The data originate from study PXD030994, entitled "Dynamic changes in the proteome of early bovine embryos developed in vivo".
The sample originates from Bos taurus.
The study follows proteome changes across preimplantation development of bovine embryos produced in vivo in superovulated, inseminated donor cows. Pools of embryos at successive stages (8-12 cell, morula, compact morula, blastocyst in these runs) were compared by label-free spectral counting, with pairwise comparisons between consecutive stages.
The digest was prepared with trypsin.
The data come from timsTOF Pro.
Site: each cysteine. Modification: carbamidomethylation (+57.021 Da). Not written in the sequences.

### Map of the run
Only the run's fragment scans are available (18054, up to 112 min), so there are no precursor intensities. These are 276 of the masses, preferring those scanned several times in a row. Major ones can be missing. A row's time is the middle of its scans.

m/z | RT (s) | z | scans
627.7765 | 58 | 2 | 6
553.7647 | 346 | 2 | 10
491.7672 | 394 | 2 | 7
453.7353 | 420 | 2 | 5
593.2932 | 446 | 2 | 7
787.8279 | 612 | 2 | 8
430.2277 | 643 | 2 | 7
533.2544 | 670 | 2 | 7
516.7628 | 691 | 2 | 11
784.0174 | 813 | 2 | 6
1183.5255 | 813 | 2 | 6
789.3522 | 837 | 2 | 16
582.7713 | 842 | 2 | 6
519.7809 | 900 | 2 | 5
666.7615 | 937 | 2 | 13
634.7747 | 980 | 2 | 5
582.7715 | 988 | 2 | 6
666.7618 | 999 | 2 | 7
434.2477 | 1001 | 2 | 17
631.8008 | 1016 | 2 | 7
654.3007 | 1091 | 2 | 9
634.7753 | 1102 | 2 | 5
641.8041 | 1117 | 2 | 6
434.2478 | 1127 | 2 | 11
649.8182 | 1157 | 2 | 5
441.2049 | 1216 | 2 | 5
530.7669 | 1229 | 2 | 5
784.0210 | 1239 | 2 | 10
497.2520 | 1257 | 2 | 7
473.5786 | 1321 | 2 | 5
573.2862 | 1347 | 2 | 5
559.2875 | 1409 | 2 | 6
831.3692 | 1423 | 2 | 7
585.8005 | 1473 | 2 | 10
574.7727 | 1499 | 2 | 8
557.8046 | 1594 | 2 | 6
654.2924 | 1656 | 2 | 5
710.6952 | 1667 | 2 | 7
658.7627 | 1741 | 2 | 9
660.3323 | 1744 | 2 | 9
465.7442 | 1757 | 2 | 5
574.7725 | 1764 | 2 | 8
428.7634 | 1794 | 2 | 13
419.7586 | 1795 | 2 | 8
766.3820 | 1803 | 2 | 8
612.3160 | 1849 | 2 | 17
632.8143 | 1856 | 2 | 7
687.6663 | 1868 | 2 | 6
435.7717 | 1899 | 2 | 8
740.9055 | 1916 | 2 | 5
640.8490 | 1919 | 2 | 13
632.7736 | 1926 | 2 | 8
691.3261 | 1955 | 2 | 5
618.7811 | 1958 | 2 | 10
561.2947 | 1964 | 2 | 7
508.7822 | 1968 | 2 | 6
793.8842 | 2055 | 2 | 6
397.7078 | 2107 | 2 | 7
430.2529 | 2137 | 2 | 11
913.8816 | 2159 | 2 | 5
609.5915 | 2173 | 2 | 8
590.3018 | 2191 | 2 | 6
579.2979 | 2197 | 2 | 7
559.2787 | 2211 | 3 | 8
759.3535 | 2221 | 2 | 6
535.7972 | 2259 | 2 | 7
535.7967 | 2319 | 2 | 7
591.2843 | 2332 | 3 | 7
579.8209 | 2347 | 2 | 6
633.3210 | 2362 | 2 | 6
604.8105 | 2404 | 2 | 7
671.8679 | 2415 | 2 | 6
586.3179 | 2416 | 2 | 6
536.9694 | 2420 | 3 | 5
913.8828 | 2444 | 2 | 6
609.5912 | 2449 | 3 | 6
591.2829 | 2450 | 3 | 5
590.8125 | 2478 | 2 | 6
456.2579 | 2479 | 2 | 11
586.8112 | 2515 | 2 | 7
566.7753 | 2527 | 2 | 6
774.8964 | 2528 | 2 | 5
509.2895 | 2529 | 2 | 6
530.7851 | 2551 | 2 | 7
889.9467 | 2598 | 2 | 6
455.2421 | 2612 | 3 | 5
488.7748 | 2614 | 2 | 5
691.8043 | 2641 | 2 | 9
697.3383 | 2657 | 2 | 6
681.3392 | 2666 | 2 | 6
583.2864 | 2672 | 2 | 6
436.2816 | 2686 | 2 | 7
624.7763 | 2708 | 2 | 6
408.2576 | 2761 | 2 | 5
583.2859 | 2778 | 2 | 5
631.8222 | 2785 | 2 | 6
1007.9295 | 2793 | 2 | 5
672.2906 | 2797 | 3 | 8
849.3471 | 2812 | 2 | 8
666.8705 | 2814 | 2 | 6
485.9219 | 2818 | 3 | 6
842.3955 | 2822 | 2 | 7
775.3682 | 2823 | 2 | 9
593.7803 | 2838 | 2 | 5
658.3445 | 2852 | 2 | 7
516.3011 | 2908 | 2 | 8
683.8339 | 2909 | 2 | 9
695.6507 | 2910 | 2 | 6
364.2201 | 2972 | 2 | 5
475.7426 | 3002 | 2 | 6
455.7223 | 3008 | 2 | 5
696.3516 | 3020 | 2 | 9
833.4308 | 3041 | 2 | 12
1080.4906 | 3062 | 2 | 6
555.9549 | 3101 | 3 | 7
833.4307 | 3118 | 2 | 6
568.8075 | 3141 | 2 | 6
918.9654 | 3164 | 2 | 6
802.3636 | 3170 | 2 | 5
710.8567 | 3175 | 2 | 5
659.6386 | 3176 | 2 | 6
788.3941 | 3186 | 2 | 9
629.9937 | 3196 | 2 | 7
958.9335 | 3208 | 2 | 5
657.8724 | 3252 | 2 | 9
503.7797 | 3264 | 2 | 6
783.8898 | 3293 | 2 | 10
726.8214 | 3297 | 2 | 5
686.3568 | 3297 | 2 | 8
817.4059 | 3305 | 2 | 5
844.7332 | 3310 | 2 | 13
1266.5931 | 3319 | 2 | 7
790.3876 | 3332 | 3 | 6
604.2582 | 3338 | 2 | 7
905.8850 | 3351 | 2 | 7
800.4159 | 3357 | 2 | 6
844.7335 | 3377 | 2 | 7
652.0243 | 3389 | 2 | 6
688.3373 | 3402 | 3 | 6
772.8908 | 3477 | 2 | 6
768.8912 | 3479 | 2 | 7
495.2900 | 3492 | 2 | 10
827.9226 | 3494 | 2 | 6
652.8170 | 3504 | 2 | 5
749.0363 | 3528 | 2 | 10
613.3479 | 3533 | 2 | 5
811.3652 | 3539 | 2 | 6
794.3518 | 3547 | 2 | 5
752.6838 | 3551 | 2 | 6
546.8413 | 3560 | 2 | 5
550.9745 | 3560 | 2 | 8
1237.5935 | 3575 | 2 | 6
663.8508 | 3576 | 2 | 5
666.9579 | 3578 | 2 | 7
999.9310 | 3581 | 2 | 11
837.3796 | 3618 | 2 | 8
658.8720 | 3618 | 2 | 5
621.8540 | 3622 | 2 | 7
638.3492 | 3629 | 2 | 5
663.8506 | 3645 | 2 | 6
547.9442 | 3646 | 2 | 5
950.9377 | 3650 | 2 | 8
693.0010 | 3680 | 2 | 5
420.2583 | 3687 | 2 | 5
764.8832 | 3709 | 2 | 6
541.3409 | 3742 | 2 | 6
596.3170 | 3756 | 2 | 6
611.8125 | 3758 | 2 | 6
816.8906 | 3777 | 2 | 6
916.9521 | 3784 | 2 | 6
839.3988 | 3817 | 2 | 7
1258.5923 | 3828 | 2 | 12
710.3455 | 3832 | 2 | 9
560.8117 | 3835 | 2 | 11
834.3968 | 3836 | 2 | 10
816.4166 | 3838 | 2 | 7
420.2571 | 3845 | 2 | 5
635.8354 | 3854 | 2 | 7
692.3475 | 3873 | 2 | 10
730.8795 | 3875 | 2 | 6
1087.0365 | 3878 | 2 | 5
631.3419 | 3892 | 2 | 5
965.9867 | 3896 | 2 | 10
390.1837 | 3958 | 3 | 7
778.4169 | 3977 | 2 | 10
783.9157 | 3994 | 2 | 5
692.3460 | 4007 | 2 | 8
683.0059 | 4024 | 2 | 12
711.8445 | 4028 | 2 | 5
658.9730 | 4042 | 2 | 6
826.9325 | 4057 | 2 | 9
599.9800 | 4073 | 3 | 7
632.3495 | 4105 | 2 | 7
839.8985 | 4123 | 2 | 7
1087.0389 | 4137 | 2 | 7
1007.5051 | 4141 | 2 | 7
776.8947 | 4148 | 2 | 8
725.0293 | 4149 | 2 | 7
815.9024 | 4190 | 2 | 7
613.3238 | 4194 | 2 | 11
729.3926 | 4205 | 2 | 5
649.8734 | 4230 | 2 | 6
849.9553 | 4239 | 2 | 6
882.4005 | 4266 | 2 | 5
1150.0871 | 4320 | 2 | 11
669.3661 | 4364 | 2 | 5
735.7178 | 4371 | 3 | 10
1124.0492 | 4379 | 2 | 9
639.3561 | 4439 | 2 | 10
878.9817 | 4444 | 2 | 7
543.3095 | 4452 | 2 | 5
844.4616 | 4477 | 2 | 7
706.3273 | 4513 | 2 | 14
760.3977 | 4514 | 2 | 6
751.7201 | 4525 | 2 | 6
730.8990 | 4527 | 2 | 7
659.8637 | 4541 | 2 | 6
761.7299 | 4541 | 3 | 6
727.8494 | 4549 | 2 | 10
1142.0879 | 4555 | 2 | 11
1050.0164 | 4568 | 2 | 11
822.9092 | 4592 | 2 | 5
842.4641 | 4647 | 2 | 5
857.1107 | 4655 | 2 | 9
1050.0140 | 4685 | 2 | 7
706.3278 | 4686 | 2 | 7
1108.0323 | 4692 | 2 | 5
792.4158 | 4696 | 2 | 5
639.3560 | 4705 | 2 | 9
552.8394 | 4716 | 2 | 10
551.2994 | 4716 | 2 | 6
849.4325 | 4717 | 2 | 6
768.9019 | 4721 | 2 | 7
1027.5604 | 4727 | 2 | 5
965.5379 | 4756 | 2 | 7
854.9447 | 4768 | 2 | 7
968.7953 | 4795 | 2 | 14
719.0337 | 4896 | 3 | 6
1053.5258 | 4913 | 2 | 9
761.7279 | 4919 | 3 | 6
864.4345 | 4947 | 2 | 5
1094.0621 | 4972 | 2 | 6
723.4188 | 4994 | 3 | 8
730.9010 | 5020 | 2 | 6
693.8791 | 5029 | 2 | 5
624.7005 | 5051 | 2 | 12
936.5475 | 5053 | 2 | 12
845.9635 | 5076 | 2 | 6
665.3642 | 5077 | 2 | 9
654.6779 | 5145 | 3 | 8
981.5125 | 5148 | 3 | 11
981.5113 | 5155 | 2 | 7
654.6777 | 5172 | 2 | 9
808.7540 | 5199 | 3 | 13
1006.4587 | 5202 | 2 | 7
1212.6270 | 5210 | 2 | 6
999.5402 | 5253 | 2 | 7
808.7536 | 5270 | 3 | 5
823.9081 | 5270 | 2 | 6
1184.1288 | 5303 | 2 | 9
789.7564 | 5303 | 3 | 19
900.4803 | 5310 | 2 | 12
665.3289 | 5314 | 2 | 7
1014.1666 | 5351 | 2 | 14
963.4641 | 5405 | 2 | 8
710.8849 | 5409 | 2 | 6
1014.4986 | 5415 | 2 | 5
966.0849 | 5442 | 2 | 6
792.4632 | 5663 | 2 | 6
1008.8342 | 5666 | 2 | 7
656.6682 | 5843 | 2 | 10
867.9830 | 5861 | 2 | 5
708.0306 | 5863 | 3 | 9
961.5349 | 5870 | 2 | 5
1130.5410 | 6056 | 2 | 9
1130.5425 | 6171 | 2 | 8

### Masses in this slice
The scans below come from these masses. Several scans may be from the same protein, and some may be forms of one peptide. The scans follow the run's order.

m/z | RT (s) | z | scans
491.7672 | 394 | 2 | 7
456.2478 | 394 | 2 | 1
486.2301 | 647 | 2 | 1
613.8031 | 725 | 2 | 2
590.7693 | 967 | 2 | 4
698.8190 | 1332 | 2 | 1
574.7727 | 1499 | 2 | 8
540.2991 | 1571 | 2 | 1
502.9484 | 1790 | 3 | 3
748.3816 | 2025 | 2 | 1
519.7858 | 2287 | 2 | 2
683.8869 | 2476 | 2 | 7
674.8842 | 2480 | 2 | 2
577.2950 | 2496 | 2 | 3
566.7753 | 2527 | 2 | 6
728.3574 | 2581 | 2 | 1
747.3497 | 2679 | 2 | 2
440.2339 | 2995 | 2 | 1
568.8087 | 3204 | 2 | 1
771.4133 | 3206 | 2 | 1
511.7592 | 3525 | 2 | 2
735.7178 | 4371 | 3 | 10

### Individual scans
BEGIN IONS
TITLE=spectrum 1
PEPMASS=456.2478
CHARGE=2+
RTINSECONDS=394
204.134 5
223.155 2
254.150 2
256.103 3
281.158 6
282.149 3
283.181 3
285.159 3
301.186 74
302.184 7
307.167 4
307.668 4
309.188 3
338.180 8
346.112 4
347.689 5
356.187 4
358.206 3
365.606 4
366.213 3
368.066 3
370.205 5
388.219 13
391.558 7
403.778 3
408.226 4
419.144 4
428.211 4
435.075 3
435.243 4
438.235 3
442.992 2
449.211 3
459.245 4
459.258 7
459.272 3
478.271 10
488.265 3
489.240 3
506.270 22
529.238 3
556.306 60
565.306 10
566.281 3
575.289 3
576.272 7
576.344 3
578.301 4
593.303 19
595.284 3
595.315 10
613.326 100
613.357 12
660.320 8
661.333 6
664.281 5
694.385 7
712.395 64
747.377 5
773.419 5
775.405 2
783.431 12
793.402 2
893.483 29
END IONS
Fragment ions: y_2 204.134; int(VGP) 254.150; b_3-H2O 281.158; y_3 301.186; y_7++ 307.167; b_4-H2O 338.180; b_4 356.187; y_4-H2O 370.205; y_4 388.219; y_5 459.258; b_6-H2O 506.270; y_6 556.306; b_7-H2O 593.303; y_7-H2O 595.315; y_7 613.326; y_8-H2O 694.385; y_8 712.395; b_9-H2O 747.377; y_9 783.431
Hits:
1. QAVGPASPGK: confident
Protein: Oviduct-specific glycoprotein (OVGP1, Q28042)

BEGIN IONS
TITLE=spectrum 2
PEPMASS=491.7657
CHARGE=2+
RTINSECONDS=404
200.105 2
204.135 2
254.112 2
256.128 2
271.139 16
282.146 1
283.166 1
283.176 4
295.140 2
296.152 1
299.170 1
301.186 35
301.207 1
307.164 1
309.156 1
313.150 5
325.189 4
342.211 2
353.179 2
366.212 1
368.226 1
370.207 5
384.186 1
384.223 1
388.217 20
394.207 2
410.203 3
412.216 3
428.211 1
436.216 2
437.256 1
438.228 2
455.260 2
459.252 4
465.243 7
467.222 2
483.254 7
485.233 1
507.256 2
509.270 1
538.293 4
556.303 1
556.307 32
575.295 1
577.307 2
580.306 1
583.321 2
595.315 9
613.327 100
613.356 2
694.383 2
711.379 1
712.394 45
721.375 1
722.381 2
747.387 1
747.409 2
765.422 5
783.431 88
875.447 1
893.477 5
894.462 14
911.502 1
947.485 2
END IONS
Compared with scan 1, the neutral mass is about 71.04 Da heavier. Recurring here: that scan's y_3, y_4, y_5, y_6, y_7, y_7++, y_8 and y_9.
Fragment ions: b_2 200.105; y_2 204.135; b_3-NH3 254.112; int(PAS) 256.128; b_3 271.139; y_3-H2O 283.176; int(QAV) 299.170; y_3 301.186; y_7++ 307.164; int(GPAS) 313.150; a_4 342.211; b_4-NH3 353.179; b_4 370.207; y_4 388.217; b_5-NH3 410.203; y_5 459.252; precursor-NH3++ 483.254; b_6-NH3 507.256; y_6-H2O 538.293; y_6 556.307; b_7-H2O 577.307; b_7 595.315; y_7 613.327; y_8-H2O 694.383; y_8 712.394; y_9-H2O 765.422; y_9 783.431; y_10-H2O 893.477; y_10-NH3 894.462; y_10 911.502
Hits:
1. AQAVGPASPGK: confident
Protein: Oviduct-specific glycoprotein (OVGP1, Q28042)

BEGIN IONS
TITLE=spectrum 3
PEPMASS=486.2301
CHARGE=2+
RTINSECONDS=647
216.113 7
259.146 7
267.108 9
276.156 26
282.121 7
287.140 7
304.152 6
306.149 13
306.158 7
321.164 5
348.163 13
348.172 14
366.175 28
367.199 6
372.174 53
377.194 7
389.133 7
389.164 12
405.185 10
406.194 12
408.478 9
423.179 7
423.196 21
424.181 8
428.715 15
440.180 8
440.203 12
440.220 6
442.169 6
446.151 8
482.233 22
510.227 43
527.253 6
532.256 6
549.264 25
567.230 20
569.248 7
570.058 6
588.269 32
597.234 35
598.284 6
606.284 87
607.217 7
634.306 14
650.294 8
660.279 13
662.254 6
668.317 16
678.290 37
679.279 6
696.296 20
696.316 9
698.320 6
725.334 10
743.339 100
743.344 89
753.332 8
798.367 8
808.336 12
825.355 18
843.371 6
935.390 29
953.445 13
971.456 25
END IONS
Fragment ions: y_2 276.156; b_3-H2O 348.163; b_3 366.175; y_6++ 372.174; b_4-H2O 405.185; b_4 423.196; y_7++ 428.715; a_5 482.233; b_5 510.227; y_4 549.264; y_5-H2O 588.269; y_5 606.284; b_6-H2O 678.290; y_6-H2O 725.334; y_6 743.344; b_7 825.355; precursor 971.456
Hits:
1. DLHGSWEK: confident
Protein: Oviduct-specific glycoprotein (OVGP1, Q28042)

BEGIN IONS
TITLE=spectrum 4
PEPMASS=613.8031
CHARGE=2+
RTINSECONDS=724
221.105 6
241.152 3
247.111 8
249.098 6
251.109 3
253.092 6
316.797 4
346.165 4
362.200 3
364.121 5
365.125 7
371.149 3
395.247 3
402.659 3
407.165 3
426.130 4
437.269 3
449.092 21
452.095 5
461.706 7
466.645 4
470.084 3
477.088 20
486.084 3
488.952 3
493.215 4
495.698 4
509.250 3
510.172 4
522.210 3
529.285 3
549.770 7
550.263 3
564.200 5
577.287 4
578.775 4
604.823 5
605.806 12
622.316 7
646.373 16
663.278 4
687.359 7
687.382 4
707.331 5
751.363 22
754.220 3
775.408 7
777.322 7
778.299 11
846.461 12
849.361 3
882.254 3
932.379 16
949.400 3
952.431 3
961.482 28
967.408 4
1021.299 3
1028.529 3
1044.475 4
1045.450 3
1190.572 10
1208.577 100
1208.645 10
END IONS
Fragment ions: b_2-NH3 249.098; b_3-NH3 364.121; y_10++ 549.770; b_5-NH3 564.200; y_6 646.373; b_6-NH3 663.278; y_7 775.408; b_7-H2O 777.322; b_7-NH3 778.299; y_8 846.461; b_9-H2O 949.400; y_9 961.482; b_9 967.408
Hits:
1. QHDAEVDATLK: confident
Protein: Collagen alpha-1(II) chain (COL2A1, P02459)

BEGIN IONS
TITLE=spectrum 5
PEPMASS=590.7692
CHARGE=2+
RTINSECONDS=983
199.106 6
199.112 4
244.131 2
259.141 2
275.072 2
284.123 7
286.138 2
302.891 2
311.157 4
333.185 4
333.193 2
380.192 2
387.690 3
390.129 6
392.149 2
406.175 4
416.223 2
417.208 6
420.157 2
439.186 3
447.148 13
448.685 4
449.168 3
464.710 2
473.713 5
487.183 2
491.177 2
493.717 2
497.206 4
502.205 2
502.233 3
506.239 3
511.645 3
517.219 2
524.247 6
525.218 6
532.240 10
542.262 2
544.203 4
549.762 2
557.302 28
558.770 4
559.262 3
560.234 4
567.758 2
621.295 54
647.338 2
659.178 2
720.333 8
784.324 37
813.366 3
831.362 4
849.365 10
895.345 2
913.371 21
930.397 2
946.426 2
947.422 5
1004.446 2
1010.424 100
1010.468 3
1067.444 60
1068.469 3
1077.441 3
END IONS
Fragment ions: int(PT) 199.106; y_2-NH3 259.141; int(GPE) 284.123; y_5++ 311.157; int(PEM[+31.9898]) 390.129; y_3-NH3 406.175; int(PEM[+31.9898]P) 487.183; int(EM[+31.9898]PT) 491.177; y_8-NH3++ 497.206; y_4-H2O 506.239; y_4 524.247; y_9-H2O++ 525.218; a_5 532.240; y_5-CH4SO 557.302; precursor-CH4SO++ 558.770; b_5 560.234; y_5 621.295; y_6-CH4SO 720.333; y_6 784.324; y_7 913.371; y_8-CH4SO 946.426; y_8 1010.424; y_9 1067.444
Hits:
1. IGPEM[+31.9898]PTM[+15.9949]TR: probable
Protein: Oviduct-specific glycoprotein (OVGP1, Q28042)

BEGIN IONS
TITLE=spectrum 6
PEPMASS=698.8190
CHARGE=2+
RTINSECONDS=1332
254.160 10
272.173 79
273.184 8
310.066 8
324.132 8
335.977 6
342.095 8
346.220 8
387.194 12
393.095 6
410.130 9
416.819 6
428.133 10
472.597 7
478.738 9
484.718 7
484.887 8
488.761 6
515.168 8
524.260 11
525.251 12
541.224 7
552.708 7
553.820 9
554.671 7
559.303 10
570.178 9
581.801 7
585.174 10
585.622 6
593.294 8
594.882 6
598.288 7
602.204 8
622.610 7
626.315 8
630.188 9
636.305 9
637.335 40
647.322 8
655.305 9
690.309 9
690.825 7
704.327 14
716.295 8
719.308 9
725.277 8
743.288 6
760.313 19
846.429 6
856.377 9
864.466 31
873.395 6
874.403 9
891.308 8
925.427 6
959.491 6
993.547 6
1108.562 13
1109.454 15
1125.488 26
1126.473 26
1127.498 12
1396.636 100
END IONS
Fragment ions: y_2-H2O 254.160; y_2 272.173; y_3 387.194; b_5-H2O 515.168; y_4 524.260; b_6-NH3 630.188; y_5 637.335; y_11++ 655.305; precursor-NH3++ 690.309; b_7-NH3 743.288; b_7 760.313; b_8-NH3 856.377; y_7 864.466; b_8 873.395; b_10 1125.488
Hits:
1. SDSDQNLLHDPR: confident
Protein: Semaphorin 3G (SEMA3G, G3MYK9)

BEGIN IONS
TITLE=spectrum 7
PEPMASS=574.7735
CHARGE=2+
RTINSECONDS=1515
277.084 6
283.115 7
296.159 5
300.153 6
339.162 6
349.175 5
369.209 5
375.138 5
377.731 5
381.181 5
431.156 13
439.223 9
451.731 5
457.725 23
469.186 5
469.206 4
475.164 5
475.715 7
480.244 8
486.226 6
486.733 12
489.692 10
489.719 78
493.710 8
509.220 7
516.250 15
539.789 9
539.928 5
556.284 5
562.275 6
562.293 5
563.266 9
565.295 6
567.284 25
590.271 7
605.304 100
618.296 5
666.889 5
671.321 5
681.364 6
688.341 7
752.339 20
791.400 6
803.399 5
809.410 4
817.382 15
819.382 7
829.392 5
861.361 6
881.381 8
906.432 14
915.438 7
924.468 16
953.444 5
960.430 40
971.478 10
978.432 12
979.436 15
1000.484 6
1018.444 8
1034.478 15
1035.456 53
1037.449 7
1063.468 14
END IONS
Against scan 5, this peptide measures about 31.99 Da lighter. Moved by the same mass: that scan's y_6 to 752.339, y_7 to 881.381, y_8 to 978.432, y_9 to 1035.456.
Fragment ions: int(EM[+15.9949]) 277.084; int(GPEM[+15.9949]) 431.156; y_8-CH4SO++ 457.725; b_5-CH4SO 480.244; y_8++ 489.719; y_5 605.304; y_6-CH4SO 688.341; y_6 752.339; y_7-CH4SO 817.382; y_7 881.381; y_8-H2O 960.430; y_8 978.432; y_8 13C 979.436; y_9 1035.456
Hits:
1. IGPEM[+15.9949]PTMTR: confident
Protein: Oviduct-specific glycoprotein (OVGP1, Q28042)

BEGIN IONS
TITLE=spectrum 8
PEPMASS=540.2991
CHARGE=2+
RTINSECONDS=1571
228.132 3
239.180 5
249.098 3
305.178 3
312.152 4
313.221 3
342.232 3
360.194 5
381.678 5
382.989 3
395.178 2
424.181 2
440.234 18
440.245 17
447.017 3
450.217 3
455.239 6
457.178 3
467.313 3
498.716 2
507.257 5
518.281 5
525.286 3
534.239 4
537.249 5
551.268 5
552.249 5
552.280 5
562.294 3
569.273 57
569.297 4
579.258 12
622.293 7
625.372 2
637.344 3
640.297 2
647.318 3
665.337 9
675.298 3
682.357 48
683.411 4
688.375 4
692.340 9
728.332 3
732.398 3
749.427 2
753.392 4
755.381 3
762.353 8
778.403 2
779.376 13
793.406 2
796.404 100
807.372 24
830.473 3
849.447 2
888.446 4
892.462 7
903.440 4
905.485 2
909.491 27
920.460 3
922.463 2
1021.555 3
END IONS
Fragment ions: int(LN) 228.132; y_3 440.234; y_4-H2O 551.268; y_4-NH3 552.249; y_4 569.273; y_5-NH3 665.337; y_5 682.357; y_6-H2O 778.403; y_6-NH3 779.376; y_6 796.404; b_8-NH3 888.446; y_7-NH3 892.462; b_8 905.485; y_7 909.491
Hits:
1. GLLNLEHQR: confident
Protein: Neutral alpha-glucosidase AB (GANAB, F1N6Y1)

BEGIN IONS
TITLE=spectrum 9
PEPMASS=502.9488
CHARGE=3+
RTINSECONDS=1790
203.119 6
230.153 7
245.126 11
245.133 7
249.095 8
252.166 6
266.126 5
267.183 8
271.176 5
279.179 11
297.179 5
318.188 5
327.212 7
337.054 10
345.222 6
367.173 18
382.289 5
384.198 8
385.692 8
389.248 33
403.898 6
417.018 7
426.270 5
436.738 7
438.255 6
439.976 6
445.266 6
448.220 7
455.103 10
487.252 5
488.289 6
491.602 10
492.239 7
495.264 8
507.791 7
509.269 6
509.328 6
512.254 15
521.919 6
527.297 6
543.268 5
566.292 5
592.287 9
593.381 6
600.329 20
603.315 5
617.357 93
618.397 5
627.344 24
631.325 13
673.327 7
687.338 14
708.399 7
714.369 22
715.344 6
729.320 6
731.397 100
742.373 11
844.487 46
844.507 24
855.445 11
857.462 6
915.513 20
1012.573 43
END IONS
Fragment ions: b_2-NH3 249.095; b_2 266.126; y_2-NH3 271.176; b_3 367.173; y_3 389.248; b_8-H2O++ 436.738; y_4-NH3 487.252; b_4 495.264; y_5-NH3 600.329; y_5 617.357; y_6-NH3 714.369; y_6 731.397; y_7 844.487; y_8 915.513; y_9 1012.573
Hits:
1. HQTKPALNLDTLR: confident
Protein: Zona pellucida sperm-binding protein 2 (ZP2, Q9BH10)

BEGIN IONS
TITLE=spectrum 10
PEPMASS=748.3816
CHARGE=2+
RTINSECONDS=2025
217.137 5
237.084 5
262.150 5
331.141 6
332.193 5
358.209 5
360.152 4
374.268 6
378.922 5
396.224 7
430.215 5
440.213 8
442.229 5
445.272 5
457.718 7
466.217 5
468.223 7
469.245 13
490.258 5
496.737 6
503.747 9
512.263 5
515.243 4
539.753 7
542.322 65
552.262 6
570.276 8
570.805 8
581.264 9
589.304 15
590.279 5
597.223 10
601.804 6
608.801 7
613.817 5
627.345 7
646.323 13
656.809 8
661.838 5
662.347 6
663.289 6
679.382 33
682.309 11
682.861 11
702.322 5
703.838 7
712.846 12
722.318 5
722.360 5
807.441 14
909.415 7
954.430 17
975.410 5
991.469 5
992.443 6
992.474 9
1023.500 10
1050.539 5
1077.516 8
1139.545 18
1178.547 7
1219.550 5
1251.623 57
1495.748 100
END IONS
Fragment ions: a_2 217.137; b_3 358.209; y_4 445.272; y_9-NH3++ 503.747; y_9++ 512.263; y_5 542.322; y_6-NH3 662.347; y_6 679.382; y_12++ 682.861; y_7 807.441; b_8 954.430; y_9 1023.500; b_11-NH3 1219.550; y_11 1251.623; precursor 1495.748
Hits:
1. MLLDSEQHPGQLK: confident
Protein: Pyrroline-5-carboxylate reductase 2 (PYCR2, Q17QJ7) (or a close relative)

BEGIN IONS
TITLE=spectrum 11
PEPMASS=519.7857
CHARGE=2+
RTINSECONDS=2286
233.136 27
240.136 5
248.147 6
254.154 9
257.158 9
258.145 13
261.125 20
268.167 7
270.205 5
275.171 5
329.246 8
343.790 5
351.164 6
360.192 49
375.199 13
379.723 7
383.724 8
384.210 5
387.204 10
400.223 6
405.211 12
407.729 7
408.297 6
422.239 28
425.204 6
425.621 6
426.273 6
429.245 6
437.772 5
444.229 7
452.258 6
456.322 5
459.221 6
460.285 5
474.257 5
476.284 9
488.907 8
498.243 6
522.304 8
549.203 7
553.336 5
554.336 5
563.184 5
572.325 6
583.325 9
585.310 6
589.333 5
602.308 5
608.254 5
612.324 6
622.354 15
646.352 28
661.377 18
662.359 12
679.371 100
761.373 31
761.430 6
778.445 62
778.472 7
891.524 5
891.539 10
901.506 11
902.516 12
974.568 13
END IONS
Fragment ions: a_2 233.136; y_2-H2O 257.158; y_2-NH3 258.145; b_2 261.125; y_2 275.171; b_3 360.192; int(VFQ) 375.199; y_3-NH3 405.211; y_3 422.239; b_6-CH4SO 553.336; y_5 622.354; y_6-H2O 661.377; y_6-NH3 662.359; y_6 679.371; y_7-NH3 761.430; y_7 778.445; y_8 891.524
Hits:
1. M[+15.9949]LVGTVFQK: confident
Protein: Paraoxonase (PON1, Q2KIW1)

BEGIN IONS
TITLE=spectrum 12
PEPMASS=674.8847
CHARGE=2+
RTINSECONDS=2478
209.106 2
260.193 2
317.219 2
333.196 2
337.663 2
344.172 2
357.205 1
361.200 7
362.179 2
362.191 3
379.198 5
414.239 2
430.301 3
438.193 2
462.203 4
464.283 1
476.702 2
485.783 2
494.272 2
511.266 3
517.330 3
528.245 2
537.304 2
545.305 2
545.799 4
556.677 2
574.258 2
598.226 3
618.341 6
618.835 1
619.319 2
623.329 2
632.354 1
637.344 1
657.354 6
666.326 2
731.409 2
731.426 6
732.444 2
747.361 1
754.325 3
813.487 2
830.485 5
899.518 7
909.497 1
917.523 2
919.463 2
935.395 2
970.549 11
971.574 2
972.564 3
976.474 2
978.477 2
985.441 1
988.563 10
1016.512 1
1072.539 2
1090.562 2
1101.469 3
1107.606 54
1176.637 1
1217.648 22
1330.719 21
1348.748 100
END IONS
Fragment ions: no assignments
Hits: no confident match

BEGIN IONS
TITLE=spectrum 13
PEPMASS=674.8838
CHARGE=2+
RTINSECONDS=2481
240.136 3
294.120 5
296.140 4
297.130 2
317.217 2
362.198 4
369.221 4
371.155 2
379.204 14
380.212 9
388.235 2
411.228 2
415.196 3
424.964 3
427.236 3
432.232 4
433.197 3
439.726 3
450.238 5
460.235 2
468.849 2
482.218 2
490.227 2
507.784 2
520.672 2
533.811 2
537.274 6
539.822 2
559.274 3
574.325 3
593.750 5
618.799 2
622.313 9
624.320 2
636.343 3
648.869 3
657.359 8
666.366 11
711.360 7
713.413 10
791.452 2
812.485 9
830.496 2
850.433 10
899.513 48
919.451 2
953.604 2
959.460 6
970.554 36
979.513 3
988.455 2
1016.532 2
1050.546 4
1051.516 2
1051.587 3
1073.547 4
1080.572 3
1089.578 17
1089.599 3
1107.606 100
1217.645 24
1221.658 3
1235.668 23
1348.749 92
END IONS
Fragment ions: y_3 317.217; b_3 379.204; b_4-H2O 432.232; b_4 450.238; b_9++ 460.235; b_5 537.274; b_6 636.343; precursor-NH3++ 666.366; y_7 713.413; y_8 812.485; b_8 850.433; y_9 899.513; b_9 919.451; y_10 970.554; b_11 1089.578; y_11-H2O 1089.599; y_11 1107.606; y_12-H2O 1217.645; y_12 1235.668; precursor 1348.749
Hits:
1. IQHASVVDS[-18.0106]LGLK: probable
Protein: Zona pellucida sperm-binding protein 2 (ZP2, Q9BH10)

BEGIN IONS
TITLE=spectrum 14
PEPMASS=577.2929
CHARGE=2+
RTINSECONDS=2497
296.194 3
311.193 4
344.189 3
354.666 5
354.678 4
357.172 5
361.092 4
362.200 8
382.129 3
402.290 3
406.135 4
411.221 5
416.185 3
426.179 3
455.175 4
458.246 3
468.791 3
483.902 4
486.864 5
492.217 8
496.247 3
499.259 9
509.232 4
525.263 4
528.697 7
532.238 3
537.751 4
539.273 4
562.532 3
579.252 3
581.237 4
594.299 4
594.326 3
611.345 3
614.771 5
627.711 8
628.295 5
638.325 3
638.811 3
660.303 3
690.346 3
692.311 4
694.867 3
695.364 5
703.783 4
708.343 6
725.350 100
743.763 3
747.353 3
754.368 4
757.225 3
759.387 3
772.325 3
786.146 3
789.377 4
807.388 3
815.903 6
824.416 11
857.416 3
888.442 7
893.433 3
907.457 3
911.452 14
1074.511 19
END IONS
Fragment ions: no assignments
Hits: unassigned

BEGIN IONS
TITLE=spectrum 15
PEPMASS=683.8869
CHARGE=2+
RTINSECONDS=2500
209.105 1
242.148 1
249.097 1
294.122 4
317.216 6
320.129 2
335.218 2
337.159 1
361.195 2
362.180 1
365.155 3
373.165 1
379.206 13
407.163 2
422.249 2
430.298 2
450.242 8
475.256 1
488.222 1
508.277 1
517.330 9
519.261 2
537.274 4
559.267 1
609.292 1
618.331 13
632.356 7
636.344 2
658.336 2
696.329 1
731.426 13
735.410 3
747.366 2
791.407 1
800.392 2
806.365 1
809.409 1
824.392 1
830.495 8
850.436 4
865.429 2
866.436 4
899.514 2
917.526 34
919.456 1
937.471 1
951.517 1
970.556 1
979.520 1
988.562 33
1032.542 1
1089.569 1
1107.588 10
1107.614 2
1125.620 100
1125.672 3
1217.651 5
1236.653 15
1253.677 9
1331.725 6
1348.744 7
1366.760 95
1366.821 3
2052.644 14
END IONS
Against scan 13, this peptide measures about 18.01 Da heavier. The peaks in common include that scan's b_3, b_4, b_5, b_6, b_8 and y_3. Shifted by that mass: scan 13's b_9 to 937.471, y_7 to 731.426, y_8 to 830.495, y_9 to 917.526, y_10 to 988.562.
Fragment ions: b_2 242.148; y_3 317.216; int(QHA) 337.159; b_3-H2O 361.195; b_3-NH3 362.180; b_3 379.206; a_4 422.249; y_4 430.298; b_4 450.242; y_5 517.330; b_5-H2O 519.261; b_5 537.274; b_6-H2O 618.331; y_6 632.356; b_6 636.344; y_7 731.426; b_7 735.410; y_8 830.495; b_8 850.436; y_9-H2O 899.514; y_9 917.526; b_9-H2O 919.456; b_9 937.471; y_10-H2O 970.556; y_10 988.562; b_10-H2O 1032.542; b_11-H2O 1089.569; y_11-H2O 1107.614; y_11 1125.620; y_12-NH3 1236.653; y_12 1253.677; precursor 1366.760
Hits:
1. IQHASVVDSLGLK: confident
Protein: Zona pellucida sperm-binding protein 2 (ZP2, Q9BH10)

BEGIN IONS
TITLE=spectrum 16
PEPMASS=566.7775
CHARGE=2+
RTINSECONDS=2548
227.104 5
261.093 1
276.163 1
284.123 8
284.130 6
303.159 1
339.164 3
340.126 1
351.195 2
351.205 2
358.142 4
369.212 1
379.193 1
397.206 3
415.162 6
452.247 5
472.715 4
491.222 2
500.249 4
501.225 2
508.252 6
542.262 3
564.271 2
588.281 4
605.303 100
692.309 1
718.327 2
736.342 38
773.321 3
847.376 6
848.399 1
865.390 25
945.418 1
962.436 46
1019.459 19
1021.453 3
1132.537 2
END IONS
Against scan 7, the neutral mass is about 15.99 Da lighter. Recurring here: scan 7's y_5. Shifted by that mass: scan 7's y_6 to 736.342, y_7 to 865.390, y_8 to 962.436, y_9 to 1019.459.
Fragment ions: y_2 276.163; int(GPE) 284.123; y_5++ 303.159; int(PEM) 358.142; a_4 369.212; b_4-H2O 379.193; b_4 397.206; int(GPEM) 415.162; y_8-H2O++ 472.715; y_4-NH3 491.222; y_9-H2O++ 501.225; y_4 508.252; y_5-NH3 588.281; y_5 605.303; y_6-H2O 718.327; y_6 736.342; y_7-H2O 847.376; y_7 865.390; y_8-NH3 945.418; y_8 962.436; y_9 1019.459; precursor 1132.537
Hits:
1. IGPEMPTMTR: confident
Protein: Oviduct-specific glycoprotein (OVGP1, Q28042)

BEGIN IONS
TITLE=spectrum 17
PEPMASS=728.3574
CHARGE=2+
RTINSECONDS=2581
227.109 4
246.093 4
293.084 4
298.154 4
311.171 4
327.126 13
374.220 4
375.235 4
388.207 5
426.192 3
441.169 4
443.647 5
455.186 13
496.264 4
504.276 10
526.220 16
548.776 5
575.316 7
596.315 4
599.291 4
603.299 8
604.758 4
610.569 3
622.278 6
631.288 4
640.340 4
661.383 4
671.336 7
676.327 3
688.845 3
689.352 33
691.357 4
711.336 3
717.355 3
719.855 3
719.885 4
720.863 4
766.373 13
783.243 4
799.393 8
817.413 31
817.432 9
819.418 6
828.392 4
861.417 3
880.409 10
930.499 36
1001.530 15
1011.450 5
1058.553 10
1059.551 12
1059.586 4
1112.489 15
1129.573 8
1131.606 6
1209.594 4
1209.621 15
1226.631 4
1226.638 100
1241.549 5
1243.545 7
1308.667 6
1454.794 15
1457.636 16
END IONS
Fragment ions: b_3 327.126; y_3 375.235; b_5 455.186; y_4 504.276; b_6 526.220; y_5 575.316; b_7-NH3 622.278; y_13++ 671.336; y_6 689.352; precursor-NH3++ 719.855; y_7-H2O 799.393; y_7 817.413; y_8 930.499; y_9 1001.530; y_10 1058.553; y_10 13C 1059.551; y_11 1129.573; y_12-NH3 1209.621; y_12 1226.638
Hits:
1. NDPAGAIQNAESLR: confident
Protein: Mitochondrial chaperone BCS1 (BCS1L, Q5E9H5)

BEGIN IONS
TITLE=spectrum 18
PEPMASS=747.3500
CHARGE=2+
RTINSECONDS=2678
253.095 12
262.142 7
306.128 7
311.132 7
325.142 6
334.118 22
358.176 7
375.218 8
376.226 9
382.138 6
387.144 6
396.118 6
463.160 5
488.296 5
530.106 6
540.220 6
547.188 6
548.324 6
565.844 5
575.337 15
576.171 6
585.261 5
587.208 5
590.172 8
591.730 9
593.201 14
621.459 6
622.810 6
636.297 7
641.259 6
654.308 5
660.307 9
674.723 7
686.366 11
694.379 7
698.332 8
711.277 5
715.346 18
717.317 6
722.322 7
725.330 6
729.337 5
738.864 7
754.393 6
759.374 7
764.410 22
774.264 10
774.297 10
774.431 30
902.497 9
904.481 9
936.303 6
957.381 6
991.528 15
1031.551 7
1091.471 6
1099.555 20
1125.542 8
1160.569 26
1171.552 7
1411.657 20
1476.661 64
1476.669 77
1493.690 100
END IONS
Fragment ions: y_2 262.142; a_2 306.128; b_2 334.118; y_3 375.218; b_3 463.160; y_4 488.296; y_5 575.337; y_11++ 654.308; y_6-NH3 686.366; precursor-CH4SO++ 715.346; b_6-NH3 774.264; y_7 774.431; y_8 902.497; y_9 1031.551; y_10 1160.569; precursor 1493.690
Hits:
1. WM[+15.9949]EEQAQSLIDK: confident
Protein: U1 small nuclear ribonucleoprotein C (SNRPC, Q32PA0)

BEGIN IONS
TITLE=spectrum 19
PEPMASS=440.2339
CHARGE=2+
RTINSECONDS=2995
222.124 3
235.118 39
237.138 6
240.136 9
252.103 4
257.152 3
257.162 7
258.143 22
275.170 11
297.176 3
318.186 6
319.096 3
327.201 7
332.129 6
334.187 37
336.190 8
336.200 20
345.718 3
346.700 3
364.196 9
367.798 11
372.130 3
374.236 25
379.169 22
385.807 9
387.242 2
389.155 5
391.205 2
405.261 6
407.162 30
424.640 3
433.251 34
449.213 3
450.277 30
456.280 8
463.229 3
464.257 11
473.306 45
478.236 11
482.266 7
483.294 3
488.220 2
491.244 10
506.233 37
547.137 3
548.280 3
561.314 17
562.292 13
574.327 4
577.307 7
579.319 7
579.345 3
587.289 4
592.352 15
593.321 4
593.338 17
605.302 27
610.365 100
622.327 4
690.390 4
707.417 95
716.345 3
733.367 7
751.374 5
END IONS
Fragment ions: int(PH) 235.118; y_2-H2O 257.162; y_2-NH3 258.143; y_2 275.170; y_5-NH3++ 297.176; int(VVQ) 327.201; int(PHV) 334.187; int(HVV) 336.200; y_3 374.236; a_4 379.169; b_4-H2O 389.155; b_4 407.162; int(PHVV) 433.251; int(DPHV) 449.213; y_4-NH3 456.280; int(HVVQ) 464.257; y_4 473.306; a_5 478.236; b_5-H2O 488.220; b_5 506.233; int(PHVVQ) 561.314; a_6 577.307; b_6-H2O 587.289; y_5-NH3 593.338; b_6 605.302; y_5 610.365; y_6-NH3 690.390; y_6 707.417; b_7 733.367
Hits:
1. GDPHVVQK: confident
Protein: Oviduct-specific glycoprotein (OVGP1, Q28042)

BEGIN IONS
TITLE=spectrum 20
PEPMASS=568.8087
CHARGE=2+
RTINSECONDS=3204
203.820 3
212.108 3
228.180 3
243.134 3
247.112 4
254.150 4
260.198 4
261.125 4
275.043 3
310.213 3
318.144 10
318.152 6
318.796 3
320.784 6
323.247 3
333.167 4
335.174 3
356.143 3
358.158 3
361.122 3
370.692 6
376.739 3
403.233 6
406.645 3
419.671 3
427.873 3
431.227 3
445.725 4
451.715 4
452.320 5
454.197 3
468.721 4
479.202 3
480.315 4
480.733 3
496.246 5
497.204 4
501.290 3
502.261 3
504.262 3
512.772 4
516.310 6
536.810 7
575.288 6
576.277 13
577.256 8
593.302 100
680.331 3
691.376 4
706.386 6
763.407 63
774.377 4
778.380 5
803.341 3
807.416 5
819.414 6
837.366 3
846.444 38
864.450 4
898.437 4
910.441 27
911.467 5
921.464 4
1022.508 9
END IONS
Fragment ions: int(LM[+15.9949]) 261.125; b_3-CH4SO 310.213; a_4 403.233; b_4 431.227; b_5-CH4SO 480.315; y_4 496.246; precursor-CH4SO++ 536.810; y_5-H2O 575.288; y_5-NH3 576.277; y_5 593.302; y_6 706.386; y_7 763.407; y_8-CH4SO 846.444; y_8 910.441
Hits:
1. LLM[+15.9949]GLPTYGR: confident
Protein: Oviduct-specific glycoprotein (OVGP1, Q28042)

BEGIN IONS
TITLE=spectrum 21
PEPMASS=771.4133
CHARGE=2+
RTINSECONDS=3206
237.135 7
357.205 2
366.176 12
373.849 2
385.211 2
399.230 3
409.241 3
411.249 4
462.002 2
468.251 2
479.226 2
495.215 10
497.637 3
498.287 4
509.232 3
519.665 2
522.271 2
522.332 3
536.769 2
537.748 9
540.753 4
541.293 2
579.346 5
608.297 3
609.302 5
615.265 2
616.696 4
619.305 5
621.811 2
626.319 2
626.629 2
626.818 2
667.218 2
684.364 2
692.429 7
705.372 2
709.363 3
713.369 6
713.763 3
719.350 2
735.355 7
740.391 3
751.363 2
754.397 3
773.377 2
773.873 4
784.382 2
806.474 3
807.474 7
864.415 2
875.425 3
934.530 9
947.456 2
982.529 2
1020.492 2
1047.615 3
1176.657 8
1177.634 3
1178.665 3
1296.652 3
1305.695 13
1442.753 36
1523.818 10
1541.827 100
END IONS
Fragment ions: b_2 237.135; b_3 366.176; y_3 409.241; b_4 495.215; int(HEEL) 509.232; y_4 522.332; y_5 579.346; b_5 608.297; y_6 692.429; y_12-NH3++ 713.369; y_7 806.474; y_8 934.530; b_9 1020.492; y_9 1047.615; y_10 1176.657; b_11 1296.652; y_11 1305.695; y_12 1442.753; precursor 1541.827
Hits:
1. VHEELQNLGLYVK: confident
Protein: Neutral alpha-glucosidase AB (GANAB, F1N6Y1)

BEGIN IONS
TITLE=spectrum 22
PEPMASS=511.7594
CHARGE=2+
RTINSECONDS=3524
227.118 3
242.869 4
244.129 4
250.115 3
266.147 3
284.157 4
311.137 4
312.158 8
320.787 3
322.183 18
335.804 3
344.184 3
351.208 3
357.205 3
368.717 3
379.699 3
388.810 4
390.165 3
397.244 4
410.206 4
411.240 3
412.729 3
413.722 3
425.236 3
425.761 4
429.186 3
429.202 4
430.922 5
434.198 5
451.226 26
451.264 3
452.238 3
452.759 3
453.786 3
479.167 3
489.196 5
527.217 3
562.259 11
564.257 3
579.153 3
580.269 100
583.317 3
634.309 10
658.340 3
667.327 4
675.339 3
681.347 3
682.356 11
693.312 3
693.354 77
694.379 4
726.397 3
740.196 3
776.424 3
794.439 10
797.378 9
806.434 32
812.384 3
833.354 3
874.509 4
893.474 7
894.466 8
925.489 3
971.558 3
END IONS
Fragment ions: b_3-H2O 312.158; y_2 322.183; b_4-H2O 425.236; y_3-NH3 434.198; y_3 451.226; y_4-H2O 562.259; y_4 580.269; y_5-H2O 675.339; y_5 693.354; y_6 806.434; y_7 893.474
Hits:
1. ESLLEEFR: confident
Protein: Protein AMBP (AMBP, P00978)

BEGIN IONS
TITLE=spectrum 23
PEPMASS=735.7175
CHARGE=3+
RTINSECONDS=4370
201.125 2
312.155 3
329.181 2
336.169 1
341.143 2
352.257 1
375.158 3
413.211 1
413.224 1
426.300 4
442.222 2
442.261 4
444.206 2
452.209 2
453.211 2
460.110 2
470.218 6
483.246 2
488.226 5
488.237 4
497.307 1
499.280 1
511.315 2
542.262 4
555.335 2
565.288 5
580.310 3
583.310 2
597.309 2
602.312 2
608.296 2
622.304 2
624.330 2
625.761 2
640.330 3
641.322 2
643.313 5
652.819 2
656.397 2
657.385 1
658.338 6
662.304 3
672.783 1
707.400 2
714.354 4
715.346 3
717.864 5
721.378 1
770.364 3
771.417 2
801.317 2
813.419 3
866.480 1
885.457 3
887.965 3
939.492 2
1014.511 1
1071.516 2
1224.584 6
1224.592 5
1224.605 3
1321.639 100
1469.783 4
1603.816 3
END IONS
Fragment ions: a_2 201.125; b_3-H2O 312.155; int(TGLG) 329.181; int(PGGE) 341.143; b_4-H2O 413.211; y_3 413.224; b_5-H2O 470.218; b_5 488.237; y_4 542.262; b_6-H2O 583.310; b_7-H2O 640.330; y_5 643.313; y_13-NH3++ 652.819; b_7 658.338; y_6 714.354; y_14++ 717.864; b_8 771.417; y_7 813.419; y_18++ 887.965; y_12 1224.592; y_13 1321.639
Hits:
1. DLTTGLGILPPGGEAVATETHR: confident
Protein: Oviduct-specific glycoprotein (OVGP1, Q28042)

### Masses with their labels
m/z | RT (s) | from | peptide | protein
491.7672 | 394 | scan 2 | AQAVGPASPGK | OVGP1
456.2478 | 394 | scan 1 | QAVGPASPGK | OVGP1
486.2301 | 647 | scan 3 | DLHGSWEK | OVGP1
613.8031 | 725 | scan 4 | QHDAEVDATLK | COL2A1
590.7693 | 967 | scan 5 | IGPEM[+31.9898]PTM[+15.9949]TR | OVGP1
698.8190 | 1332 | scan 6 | SDSDQNLLHDPR | SEMA3G
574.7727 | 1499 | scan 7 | IGPEM[+15.9949]PTMTR | OVGP1
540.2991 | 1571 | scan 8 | GLLNLEHQR | GANAB
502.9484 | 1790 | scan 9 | HQTKPALNLDTLR | ZP2
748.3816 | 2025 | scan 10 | MLLDSEQHPGQLK | PYCR2 (or a close relative)
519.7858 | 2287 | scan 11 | M[+15.9949]LVGTVFQK | PON1
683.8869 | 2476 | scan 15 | IQHASVVDSLGLK | ZP2
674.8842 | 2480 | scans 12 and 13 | IQHASVVDS[-18.0106]LGLK | ZP2
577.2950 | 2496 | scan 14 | unassigned | -
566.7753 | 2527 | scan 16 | IGPEMPTMTR | OVGP1
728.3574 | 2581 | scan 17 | NDPAGAIQNAESLR | BCS1L
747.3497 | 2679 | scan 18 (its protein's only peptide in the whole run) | WM[+15.9949]EEQAQSLIDK | SNRPC (rests on one peptide)
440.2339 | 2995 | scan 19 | GDPHVVQK | OVGP1
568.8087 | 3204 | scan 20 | LLM[+15.9949]GLPTYGR | OVGP1
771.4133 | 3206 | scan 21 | VHEELQNLGLYVK | GANAB
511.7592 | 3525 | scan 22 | ESLLEEFR | AMBP
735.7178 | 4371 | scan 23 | DLTTGLGILPPGGEAVATETHR | OVGP1

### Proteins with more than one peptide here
- Scans 1, 2, 3, 5, 7, 16, 19, 20 and 23: 7 peptides of Oviduct-specific glycoprotein (OVGP1, Q28042). These scans cover residues 184-191, 211-218, 253-262, 276-286 and 403-434 of its 537 residues.
- Scans 8 and 21: 2 peptides of Neutral alpha-glucosidase AB (GANAB, F1N6Y1). These scans cover residues 174-182 and 501-513 of its 966 residues.
- Scans 9, 13 and 15: 2 peptides of Zona pellucida sperm-binding protein 2 (ZP2, Q9BH10). These scans cover residues 68-80 and 380-392 of its 713 residues.